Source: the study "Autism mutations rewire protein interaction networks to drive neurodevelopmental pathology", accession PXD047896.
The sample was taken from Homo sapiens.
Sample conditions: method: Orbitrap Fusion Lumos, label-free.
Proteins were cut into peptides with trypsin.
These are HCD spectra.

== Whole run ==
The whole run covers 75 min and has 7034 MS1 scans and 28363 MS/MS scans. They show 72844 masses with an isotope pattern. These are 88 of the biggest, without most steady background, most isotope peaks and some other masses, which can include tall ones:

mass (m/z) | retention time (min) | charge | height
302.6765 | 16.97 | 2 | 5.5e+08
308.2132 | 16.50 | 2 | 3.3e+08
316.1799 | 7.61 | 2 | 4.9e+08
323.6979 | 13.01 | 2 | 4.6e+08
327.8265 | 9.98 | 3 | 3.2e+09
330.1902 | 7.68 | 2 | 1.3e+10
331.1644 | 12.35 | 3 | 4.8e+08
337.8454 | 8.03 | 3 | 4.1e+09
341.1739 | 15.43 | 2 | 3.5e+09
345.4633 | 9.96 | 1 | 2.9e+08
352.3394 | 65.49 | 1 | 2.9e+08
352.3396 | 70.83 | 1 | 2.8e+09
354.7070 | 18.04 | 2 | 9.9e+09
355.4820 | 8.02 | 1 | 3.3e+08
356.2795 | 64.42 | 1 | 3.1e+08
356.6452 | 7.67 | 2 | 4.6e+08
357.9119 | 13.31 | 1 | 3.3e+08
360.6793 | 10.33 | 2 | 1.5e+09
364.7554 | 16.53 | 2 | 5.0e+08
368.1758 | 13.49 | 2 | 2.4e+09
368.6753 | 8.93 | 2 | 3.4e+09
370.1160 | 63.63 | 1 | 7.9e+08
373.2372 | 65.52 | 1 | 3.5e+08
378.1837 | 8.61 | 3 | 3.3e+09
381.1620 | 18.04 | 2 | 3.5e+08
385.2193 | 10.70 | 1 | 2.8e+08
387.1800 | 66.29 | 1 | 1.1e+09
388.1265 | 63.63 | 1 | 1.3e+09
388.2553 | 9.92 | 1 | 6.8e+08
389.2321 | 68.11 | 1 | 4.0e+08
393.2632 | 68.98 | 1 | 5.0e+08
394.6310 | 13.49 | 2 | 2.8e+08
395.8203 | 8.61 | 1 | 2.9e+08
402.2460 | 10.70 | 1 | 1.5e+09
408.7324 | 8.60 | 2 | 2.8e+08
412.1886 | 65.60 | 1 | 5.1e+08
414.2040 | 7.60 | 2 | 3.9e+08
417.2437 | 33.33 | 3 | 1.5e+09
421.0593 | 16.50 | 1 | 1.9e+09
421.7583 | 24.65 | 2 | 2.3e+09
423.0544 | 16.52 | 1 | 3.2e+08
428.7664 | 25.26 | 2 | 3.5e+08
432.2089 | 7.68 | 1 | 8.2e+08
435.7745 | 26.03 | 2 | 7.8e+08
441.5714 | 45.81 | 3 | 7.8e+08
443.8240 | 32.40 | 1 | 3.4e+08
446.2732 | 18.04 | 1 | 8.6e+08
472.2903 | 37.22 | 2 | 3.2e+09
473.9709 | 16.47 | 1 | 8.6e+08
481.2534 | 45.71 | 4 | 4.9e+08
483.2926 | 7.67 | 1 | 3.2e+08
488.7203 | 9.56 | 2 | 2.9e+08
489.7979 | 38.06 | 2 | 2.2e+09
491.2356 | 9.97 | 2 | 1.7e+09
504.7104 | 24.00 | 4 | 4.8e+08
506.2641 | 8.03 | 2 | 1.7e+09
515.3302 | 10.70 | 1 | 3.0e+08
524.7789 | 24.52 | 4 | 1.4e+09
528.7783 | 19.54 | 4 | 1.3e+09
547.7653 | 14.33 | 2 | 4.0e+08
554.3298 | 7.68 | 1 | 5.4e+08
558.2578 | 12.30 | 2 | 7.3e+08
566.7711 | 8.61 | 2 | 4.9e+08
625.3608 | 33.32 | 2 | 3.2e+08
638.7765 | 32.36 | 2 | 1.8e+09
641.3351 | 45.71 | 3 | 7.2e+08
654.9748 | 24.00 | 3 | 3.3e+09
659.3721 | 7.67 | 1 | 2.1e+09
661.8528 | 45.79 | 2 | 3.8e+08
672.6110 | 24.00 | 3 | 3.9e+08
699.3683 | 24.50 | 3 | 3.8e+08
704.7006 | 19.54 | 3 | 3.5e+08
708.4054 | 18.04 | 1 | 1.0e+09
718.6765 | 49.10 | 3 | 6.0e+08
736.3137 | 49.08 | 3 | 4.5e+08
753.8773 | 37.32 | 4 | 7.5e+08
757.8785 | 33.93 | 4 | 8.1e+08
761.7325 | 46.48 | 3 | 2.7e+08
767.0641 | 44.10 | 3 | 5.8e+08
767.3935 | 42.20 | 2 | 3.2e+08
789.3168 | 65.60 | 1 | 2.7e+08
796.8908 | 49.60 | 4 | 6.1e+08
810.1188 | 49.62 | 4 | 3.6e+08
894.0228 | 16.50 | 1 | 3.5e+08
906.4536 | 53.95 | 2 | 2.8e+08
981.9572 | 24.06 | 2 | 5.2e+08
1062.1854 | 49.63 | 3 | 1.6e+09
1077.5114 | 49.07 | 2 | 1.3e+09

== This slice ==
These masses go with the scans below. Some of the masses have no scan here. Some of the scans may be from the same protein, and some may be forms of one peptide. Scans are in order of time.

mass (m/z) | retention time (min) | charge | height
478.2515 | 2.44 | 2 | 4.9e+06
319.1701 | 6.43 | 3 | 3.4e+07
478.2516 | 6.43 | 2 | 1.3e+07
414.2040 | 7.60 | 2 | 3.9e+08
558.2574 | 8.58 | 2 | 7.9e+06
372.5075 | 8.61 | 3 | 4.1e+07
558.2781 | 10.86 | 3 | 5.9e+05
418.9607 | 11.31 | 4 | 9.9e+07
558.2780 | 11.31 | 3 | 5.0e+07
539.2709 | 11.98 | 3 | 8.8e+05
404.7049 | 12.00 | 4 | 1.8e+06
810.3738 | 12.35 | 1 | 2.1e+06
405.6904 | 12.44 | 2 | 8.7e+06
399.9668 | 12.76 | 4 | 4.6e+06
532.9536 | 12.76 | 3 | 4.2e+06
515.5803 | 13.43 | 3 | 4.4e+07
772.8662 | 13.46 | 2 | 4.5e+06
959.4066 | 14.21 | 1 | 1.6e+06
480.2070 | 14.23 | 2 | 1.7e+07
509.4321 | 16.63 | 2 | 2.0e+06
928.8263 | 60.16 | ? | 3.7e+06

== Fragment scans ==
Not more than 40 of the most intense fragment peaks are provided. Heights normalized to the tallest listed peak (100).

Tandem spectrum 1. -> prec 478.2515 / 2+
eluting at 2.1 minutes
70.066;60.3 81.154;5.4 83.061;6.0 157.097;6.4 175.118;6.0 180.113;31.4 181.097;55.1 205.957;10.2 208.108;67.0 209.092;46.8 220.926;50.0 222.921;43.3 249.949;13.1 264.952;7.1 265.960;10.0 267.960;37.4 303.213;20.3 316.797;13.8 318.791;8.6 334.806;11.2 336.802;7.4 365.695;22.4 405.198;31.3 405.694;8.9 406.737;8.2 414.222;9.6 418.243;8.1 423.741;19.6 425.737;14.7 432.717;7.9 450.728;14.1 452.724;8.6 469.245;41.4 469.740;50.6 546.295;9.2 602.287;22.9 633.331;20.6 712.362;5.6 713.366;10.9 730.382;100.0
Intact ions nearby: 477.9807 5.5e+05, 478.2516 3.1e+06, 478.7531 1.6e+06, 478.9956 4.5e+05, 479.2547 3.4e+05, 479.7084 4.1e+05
Candidate peptides: {"QPPSQDRK": "99%"}
Protein: CUGBP Elav-like family member 4 (CELF4, Q9BZC1)
Annotation: 730.382 is y6, 208.108 is b2-H2O, 70.066 is Imm-P, 469.740 is parent-NH3++, 209.092 is b2-NH3, 469.245 is parent-H2O++, 405.198 is b7++, 365.695 is y6++, 633.331 is y5, 303.213 is y2, 414.222 is y7++, 546.295 is y4, 418.243 is y3

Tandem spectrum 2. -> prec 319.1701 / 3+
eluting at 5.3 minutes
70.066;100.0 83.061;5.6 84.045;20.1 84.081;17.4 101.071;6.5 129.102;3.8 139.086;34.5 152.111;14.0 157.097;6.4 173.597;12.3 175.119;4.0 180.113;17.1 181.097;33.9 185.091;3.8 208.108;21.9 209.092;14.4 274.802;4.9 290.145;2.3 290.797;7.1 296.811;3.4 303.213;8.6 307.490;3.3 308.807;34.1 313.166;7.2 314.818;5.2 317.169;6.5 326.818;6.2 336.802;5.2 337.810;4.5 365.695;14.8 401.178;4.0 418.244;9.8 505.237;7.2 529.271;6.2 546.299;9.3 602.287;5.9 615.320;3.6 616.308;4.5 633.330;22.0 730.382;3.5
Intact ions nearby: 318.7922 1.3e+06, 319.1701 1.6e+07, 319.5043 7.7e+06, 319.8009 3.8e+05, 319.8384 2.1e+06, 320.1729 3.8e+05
Same neutral mass as scan 1, in a different charge state, but 3 min later. Recurring here: scan 1's y2, y3, y4, y5, y6 and y6++.
Candidate peptides: {"QPPSQDRK": "99%"}
Protein: CUGBP Elav-like family member 4 (CELF4, Q9BZC1)
Annotation: 70.066 is Imm-P, 633.330 is y5, 208.108 is b2-H2O, 84.045 is Imm-Q-NH3, 84.081 is Imm-K-NH3, 365.695 is y6++, 209.092 is b2-NH3, 152.111 is y2++, 418.244 is y3, 546.299 is y4, 303.213 is y2, 313.166 is parent-H2O+++, 101.071 is a1, 317.169 is y5++, 157.097 is internal-PS-CO, 529.271 is y4-NH3, 616.308 is y5-NH3, 129.102 is y1-H2O, 185.091 is internal-PS, 615.320 is y5-H2O, 730.382 is y6

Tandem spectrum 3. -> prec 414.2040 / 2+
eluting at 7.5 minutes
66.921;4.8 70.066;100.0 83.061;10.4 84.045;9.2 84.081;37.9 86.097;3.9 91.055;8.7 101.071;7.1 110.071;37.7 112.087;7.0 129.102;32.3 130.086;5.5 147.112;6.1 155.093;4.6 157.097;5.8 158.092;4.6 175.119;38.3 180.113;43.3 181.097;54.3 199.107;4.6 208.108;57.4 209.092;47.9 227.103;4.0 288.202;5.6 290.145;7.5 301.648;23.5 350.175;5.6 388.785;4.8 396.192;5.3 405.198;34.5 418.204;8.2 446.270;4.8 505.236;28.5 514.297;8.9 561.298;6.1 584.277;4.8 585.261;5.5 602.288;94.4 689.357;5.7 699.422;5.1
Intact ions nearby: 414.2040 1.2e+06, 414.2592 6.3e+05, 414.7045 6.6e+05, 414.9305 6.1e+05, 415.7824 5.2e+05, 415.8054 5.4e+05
Relative to scan 1, the neutral mass is about 128.10 Da lighter. Moved by the same mass: that scan's y2 to 175.119 (y1 here), y3 to 290.145 (y2 here), y4 to 418.204 (y3 here), y5 to 505.236 (y4 here), y6 to 602.288 (y5 here).
Candidate peptides: {"QPPSQDR": "99%"}
Protein: CUGBP Elav-like family member 4 (CELF4, Q9BZC1)
Annotation: 70.066 is Imm-P, 602.288 is y5, 208.108 is b2-H2O, 209.092 is b2-NH3, 175.119 is y1, 405.198 is parent-H2O++, 505.236 is y4, 301.648 is y5++, 84.045 is Imm-Q-NH3, 418.204 is y3, 290.145 is y2, 101.071 is a1, 112.087 is Imm-R-NH3, 350.175 is y6++, 585.261 is y5-NH3, 584.277 is y5-H2O, 158.092 is y1-NH3

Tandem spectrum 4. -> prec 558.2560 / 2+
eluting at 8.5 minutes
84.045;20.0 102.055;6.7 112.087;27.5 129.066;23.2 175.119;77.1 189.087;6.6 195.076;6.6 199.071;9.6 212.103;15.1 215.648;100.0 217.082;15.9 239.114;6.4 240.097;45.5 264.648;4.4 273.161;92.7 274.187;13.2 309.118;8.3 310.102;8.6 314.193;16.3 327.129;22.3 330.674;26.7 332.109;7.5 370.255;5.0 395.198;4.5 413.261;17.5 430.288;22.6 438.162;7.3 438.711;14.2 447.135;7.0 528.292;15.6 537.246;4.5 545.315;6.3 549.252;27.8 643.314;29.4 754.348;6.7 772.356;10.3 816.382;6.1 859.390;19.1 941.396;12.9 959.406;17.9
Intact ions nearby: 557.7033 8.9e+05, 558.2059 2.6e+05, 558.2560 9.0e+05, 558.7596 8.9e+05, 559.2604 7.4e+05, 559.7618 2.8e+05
Candidate peptides: {"[-17.0265]-QQSEDDVRR": "99%"}
Protein: CUGBP Elav-like family member 4 (CELF4, Q9BZC1)
Annotation: 273.161 is y4++, 175.119 is y1, 240.097 is b2, 643.314 is y5-NH3, 549.252 is parent-H2O++, 112.087 is Imm-R-NH3, 330.674 is y5++, 430.288 is y3, 327.129 is b3, 84.045 is a1, 859.390 is y7-NH3, 413.261 is y3-NH3, 314.193 is y2-NH3, 217.082 is internal-SE, 528.292 is y4-NH3, 212.103 is a2, 438.711 is y7++, 941.396 is b8, 772.356 is y6-NH3, 199.071 is internal-SE-H2O, 310.102 is b3-NH3, 309.118 is b3-H2O, 332.109 is internal-SED, 438.162 is b4-H2O, 447.135 is internal-SEDD, 102.055 is Imm-E, 189.087 is internal-SE-CO, 545.315 is y4, 395.198 is y6++, 264.648 is y4-NH3++

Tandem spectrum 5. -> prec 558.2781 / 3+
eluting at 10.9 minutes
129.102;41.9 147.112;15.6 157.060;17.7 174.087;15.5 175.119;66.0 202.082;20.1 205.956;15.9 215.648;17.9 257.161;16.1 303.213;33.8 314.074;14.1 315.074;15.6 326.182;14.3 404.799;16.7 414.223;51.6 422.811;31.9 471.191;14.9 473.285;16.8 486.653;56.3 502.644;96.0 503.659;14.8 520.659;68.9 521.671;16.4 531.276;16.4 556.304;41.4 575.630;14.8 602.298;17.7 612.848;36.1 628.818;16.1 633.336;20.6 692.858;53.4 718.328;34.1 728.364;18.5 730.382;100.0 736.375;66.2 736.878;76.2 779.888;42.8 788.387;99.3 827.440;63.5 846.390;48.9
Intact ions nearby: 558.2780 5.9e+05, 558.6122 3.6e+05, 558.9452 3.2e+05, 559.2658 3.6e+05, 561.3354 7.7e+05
Against scan 2, this peptide measures about 717.32 Da heavier. The peaks in common include scan 2's y2, y5 and y6.
Candidate peptides: {"GGSSC[+57.0215]LRQPPSQDRK": "99%"}
Protein: CUGBP Elav-like family member 4 (CELF4, Q9BZC1)
Annotation: 730.382 is y6, 736.878 is y12++ 13C, 736.375 is y12++, 827.440 is y7, 692.858 is y11++, 414.223 is y7++, 846.390 is b8, 779.888 is y13++, 129.102 is y1-H2O, 556.304 is y9++, 612.848 is y10++, 718.328 is b7, 303.213 is y2, 633.336 is y5, 202.082 is b3, 147.112 is y1, 174.087 is a3

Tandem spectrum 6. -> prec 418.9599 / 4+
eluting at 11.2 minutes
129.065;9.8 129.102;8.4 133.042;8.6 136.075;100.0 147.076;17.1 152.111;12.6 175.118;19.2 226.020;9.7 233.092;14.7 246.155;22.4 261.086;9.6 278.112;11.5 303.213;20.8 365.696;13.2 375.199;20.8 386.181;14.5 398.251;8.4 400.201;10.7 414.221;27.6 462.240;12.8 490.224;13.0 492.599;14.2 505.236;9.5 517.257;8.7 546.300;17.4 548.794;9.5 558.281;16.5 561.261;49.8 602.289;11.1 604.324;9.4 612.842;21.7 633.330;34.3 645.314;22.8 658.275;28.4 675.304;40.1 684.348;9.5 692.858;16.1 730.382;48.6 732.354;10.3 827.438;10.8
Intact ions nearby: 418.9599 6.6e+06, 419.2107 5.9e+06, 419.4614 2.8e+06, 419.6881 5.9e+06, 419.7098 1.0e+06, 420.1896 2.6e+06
Same neutral mass as scan 5, at another charge and at about the same time. Recurring here: that scan's y2, y5, y6, y7, y7++, y10++ and y11++.
Candidate peptides: {"GGSSC[+57.0215]LRQPPSQDRK": "99%"}
Protein: CUGBP Elav-like family member 4 (CELF4, Q9BZC1)
Annotation: 730.382 is y6, 633.330 is y5, 414.221 is y7++, 612.842 is y10++, 303.213 is y2, 546.300 is y4, 558.281 is parent+++, 692.858 is y11++, 365.696 is y6++, 462.240 is y11+++, 152.111 is y2++, 827.438 is y7, 684.348 is y11-NH3++, 604.324 is y10-NH3++, 517.257 is internal-SC[+57.0215]LR, 133.042 is Imm-C(cam), 129.102 is y1-H2O, 398.251 is internal-LRQ
Probably mixed in: YNADEAR (2+), giving 175.118 is y1, 246.155 is y2, 278.112 is b2, 375.199 is y3, 490.224 is y4, 561.261 is y5, 675.304 is y6

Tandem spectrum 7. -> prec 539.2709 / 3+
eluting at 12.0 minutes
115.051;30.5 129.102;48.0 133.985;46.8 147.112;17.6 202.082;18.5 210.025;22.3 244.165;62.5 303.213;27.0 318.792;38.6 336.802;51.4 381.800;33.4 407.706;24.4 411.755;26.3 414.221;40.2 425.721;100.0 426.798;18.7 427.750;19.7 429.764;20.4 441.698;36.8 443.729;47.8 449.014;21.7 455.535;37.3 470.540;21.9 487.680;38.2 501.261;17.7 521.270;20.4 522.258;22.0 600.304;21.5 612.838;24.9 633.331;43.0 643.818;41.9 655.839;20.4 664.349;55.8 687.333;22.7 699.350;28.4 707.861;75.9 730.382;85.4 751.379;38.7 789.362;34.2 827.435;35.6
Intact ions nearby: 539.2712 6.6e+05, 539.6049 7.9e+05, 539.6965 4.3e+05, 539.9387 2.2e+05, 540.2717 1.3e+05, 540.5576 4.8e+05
Relative to scan 6, this peptide measures about 57.02 Da lighter. Recurring here: that scan's y2, y5, y6, y7, y7++ and y10++. Shifted by that mass, divided by the ion's charge: that scan's y11++ to 664.349.
Candidate peptides: {"GGSSCLRQPPSQDRK": "99%"}
Protein: CUGBP Elav-like family member 4 (CELF4, Q9BZC1)
Annotation: 730.382 is y6, 707.861 is y12++, 664.349 is y11++, 129.102 is y1-H2O, 633.331 is y5, 414.221 is y7++, 751.379 is y13++, 827.435 is y7, 789.362 is b8, 115.051 is b2, 699.350 is y12-NH3++, 303.213 is y2, 612.838 is y10++, 655.839 is y11-NH3++, 202.082 is b3, 501.261 is internal-CLRQ, 147.112 is y1

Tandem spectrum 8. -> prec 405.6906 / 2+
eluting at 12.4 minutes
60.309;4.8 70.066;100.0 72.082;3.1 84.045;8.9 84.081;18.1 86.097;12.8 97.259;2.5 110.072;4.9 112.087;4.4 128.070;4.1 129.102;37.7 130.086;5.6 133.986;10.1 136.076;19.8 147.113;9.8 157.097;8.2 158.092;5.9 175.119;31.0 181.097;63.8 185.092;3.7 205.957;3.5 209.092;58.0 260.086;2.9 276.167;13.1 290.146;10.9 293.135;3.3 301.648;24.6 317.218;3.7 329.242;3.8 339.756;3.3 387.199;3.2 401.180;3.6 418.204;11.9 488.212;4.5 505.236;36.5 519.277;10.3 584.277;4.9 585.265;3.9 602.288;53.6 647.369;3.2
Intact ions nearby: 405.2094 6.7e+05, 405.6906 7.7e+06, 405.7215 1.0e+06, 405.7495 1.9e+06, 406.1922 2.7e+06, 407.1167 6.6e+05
Relative to scan 3, this peptide measures about 17.03 Da lighter. Recurring here: that scan's y1, y2, y3, y4, y5 and y5++.
Candidate peptides: {"[-17.0265]-QPPSQDR": "99%"}
Protein: CUGBP Elav-like family member 4 (CELF4, Q9BZC1)
Annotation: 70.066 is Imm-P, 181.097 is a2, 209.092 is b2, 602.288 is y5, 505.236 is y4, 175.119 is y1, 301.648 is y5++, 418.204 is y3, 290.146 is y2, 84.045 is a1, 157.097 is internal-PS-CO, 158.092 is y1-NH3, 584.277 is y5-H2O, 488.212 is y4-NH3, 112.087 is Imm-R-NH3, 585.265 is y5-NH3, 185.092 is internal-PS, 401.180 is y3-NH3, 293.135 is y5-NH3++

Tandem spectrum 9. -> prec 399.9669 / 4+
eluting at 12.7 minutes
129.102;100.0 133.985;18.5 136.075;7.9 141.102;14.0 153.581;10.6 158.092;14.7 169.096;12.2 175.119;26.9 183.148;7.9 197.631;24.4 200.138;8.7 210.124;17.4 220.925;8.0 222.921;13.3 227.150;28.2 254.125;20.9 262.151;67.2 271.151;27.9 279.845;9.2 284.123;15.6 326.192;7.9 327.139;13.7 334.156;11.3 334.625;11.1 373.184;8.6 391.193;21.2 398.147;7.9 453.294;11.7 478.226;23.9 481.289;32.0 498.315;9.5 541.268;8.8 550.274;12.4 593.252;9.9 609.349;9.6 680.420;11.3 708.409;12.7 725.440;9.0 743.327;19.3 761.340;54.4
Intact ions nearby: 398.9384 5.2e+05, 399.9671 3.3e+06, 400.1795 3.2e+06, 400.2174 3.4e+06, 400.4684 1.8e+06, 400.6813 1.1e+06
Candidate peptides: {"NRPIQVKPADSESR": "99%"}
Protein: CUGBP Elav-like family member 4 (CELF4, Q9BZC1) (or a close relative)
Annotation: 262.151 is y2, 761.340 is y7, 481.289 is b4, 271.151 is b2, 175.119 is y1, 478.226 is y4, 391.193 is y3, 254.125 is b2-NH3, 743.327 is y7-H2O, 284.123 is internal-PAD, 158.092 is y1-NH3, 141.102 is internal-PA-CO, 708.409 is b6, 550.274 is y10-NH3++, 169.096 is internal-PA, 453.294 is a4, 680.420 is a6, 593.252 is y5, 609.349 is b5, 373.184 is y3-H2O

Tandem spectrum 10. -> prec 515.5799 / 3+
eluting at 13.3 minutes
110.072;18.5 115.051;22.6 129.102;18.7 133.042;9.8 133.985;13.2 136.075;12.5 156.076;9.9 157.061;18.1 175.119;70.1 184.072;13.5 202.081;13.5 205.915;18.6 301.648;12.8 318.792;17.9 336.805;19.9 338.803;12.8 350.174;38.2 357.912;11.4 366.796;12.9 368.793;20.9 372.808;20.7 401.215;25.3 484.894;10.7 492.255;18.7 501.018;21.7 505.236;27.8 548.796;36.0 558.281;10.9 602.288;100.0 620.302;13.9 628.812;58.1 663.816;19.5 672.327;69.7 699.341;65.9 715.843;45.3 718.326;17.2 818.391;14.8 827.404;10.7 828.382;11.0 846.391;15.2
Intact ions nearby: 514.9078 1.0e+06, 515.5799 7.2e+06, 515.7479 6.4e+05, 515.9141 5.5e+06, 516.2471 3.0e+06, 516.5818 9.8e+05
Relative to scan 7, this peptide measures about 71.07 Da lighter. Recurring here: that scan's b2 and b3. Moved by the same mass, divided by the ion's charge: scan 7's y11++ to 628.812 (y10++ here), y12++ to 672.327 (y11++ here), y13++ to 715.843 (y12++ here).
Candidate peptides: {"GGSSC[+57.0215]LRQPPSQDR": "99%"}
Protein: CUGBP Elav-like family member 4 (CELF4, Q9BZC1)
Annotation: 602.288 is y5, 175.119 is y1, 672.327 is y11++, 699.341 is y6, 628.812 is y10++, 715.843 is y12++, 350.174 is y6++, 548.796 is y9++, 505.236 is y4, 115.051 is b2, 663.816 is y11-NH3++, 492.255 is y8++, 718.326 is b7, 846.391 is b8, 818.391 is a8, 620.302 is y10-NH3++, 202.081 is b3, 184.072 is b3-H2O, 301.648 is y5++, 828.382 is b8-H2O, 558.281 is internal-C[+57.0215]LRQ, 827.404 is y7, 133.042 is Imm-C(cam)

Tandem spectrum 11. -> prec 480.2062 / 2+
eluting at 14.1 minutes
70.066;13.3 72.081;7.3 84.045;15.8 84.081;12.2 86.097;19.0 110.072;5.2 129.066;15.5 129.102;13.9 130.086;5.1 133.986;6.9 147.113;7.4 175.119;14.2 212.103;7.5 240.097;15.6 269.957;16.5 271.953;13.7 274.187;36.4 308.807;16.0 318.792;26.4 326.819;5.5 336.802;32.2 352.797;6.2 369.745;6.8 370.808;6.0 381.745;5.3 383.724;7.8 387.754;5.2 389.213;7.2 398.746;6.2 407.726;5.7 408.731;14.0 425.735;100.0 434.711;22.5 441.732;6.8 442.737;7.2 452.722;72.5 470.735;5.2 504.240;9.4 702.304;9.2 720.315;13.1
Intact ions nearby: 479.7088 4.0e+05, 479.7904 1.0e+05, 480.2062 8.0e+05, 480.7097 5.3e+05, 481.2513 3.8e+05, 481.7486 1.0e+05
Relative to scan 4, the neutral mass is about 156.10 Da lighter. The peaks in common include that scan's b2 and y1. Shifted by that mass: that scan's y3 to 274.187 (y2 here), y4 to 389.213 (y3 here).
Candidate peptides: {"[-17.0265]-QQSEDDVR": "99%"}
Protein: CUGBP Elav-like family member 4 (CELF4, Q9BZC1)
Annotation: 274.187 is y2, 84.045 is a1, 240.097 is b2, 175.119 is y1, 720.315 is y6, 504.240 is y4, 702.304 is y6-H2O, 212.103 is a2, 72.081 is Imm-V, 389.213 is y3

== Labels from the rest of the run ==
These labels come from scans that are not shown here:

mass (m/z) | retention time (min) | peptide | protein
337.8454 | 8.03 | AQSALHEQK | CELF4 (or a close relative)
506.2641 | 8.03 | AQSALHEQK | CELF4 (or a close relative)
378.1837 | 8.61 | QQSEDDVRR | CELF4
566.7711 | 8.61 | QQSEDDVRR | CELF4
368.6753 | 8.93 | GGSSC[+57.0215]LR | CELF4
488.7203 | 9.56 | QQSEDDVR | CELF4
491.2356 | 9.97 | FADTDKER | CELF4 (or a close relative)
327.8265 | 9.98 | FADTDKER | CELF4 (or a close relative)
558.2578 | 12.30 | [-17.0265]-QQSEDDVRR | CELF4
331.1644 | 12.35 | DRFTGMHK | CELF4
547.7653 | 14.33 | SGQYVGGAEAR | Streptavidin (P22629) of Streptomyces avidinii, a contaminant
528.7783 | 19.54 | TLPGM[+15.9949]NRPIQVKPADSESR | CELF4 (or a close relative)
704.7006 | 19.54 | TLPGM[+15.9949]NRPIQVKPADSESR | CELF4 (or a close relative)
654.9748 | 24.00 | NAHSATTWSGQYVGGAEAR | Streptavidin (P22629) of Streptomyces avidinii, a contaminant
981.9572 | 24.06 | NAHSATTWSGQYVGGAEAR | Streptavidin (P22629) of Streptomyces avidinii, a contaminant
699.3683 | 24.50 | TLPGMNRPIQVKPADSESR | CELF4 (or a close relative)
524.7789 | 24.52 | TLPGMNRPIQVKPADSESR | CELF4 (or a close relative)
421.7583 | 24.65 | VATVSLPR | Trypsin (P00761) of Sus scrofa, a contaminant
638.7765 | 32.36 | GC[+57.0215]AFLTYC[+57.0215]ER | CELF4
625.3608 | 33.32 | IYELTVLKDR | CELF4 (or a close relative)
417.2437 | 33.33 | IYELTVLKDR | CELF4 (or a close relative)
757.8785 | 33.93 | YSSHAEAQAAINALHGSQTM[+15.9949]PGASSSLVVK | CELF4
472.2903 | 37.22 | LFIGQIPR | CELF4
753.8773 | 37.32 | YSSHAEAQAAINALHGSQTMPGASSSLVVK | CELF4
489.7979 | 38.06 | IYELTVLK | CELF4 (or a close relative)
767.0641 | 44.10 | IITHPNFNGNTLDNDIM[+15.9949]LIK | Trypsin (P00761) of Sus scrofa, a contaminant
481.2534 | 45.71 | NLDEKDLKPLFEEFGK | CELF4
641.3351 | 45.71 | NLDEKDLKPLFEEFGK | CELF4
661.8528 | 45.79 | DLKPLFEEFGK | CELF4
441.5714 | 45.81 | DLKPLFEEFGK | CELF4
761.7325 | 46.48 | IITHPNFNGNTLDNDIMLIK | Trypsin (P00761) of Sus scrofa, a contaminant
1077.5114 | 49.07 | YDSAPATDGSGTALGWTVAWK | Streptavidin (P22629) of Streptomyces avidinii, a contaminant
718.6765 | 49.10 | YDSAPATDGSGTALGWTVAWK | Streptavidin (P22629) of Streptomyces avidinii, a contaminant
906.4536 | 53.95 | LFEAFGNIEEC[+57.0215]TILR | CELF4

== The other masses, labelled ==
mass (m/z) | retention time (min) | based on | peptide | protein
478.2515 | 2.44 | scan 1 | QPPSQDRK | CELF4
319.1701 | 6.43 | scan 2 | QPPSQDRK | CELF4
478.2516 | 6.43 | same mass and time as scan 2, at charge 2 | QPPSQDRK | CELF4
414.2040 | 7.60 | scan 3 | QPPSQDR | CELF4
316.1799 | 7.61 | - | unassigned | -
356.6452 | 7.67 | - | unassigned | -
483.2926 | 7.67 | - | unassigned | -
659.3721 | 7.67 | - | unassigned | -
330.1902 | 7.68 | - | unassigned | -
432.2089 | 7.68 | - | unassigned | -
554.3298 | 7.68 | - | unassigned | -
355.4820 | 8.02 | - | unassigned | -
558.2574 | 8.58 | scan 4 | [-17.0265]-QQSEDDVRR | CELF4
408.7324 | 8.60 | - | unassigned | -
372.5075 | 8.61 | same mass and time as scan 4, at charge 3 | [-17.0265]-QQSEDDVRR | CELF4
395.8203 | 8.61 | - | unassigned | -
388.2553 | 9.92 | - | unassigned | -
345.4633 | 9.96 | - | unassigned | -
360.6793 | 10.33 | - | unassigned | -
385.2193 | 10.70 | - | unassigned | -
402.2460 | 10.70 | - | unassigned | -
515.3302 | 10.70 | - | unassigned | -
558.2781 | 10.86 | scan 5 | GGSSC[+57.0215]LRQPPSQDRK | CELF4
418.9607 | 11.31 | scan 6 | GGSSC[+57.0215]LRQPPSQDRK | CELF4
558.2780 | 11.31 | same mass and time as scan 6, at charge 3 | GGSSC[+57.0215]LRQPPSQDRK | CELF4
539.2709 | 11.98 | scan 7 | GGSSCLRQPPSQDRK | CELF4
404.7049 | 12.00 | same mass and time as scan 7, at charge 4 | GGSSCLRQPPSQDRK | CELF4
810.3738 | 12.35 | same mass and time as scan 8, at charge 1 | [-17.0265]-QPPSQDR | CELF4
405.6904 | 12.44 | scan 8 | [-17.0265]-QPPSQDR | CELF4
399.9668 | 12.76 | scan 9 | NRPIQVKPADSESR | CELF4 (or a close relative)
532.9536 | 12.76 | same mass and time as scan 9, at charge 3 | NRPIQVKPADSESR | CELF4 (or a close relative)
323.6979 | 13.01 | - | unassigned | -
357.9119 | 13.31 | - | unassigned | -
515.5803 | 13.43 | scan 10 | GGSSC[+57.0215]LRQPPSQDR | CELF4
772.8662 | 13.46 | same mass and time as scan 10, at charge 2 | GGSSC[+57.0215]LRQPPSQDR | CELF4
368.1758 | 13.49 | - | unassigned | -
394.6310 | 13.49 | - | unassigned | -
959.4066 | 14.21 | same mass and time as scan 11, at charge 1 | [-17.0265]-QQSEDDVR | CELF4
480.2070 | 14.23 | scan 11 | [-17.0265]-QQSEDDVR | CELF4
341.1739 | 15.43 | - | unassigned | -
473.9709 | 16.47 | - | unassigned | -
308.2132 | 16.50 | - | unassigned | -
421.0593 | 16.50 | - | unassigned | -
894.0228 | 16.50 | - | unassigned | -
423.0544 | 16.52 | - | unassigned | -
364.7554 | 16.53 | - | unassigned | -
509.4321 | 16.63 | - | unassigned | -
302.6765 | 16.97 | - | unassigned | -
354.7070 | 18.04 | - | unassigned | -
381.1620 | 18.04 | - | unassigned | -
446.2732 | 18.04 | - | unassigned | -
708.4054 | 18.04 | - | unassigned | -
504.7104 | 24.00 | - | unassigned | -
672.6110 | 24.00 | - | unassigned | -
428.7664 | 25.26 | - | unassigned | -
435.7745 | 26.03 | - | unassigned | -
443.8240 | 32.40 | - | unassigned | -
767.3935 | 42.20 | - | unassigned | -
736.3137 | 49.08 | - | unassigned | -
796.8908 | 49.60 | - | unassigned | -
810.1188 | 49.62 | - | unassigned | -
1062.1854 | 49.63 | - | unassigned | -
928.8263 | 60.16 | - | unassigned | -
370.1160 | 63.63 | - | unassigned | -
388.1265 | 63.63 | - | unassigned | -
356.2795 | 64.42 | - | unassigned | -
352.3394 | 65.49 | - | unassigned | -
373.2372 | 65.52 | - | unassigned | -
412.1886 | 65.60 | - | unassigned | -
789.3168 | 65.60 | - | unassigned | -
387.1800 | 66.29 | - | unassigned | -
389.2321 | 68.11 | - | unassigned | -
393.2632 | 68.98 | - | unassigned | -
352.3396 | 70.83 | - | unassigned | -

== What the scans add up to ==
- Scans 1, 2, 3, 4, 5, 6, 7, 8, 9, 10 and 11: 7 peptides of CUGBP Elav-like family member 4 (CELF4, Q9BZC1). These scans cover residues 125-153 and 162-170 of its 486 residues. 1 of the peptides could also come from a close relative.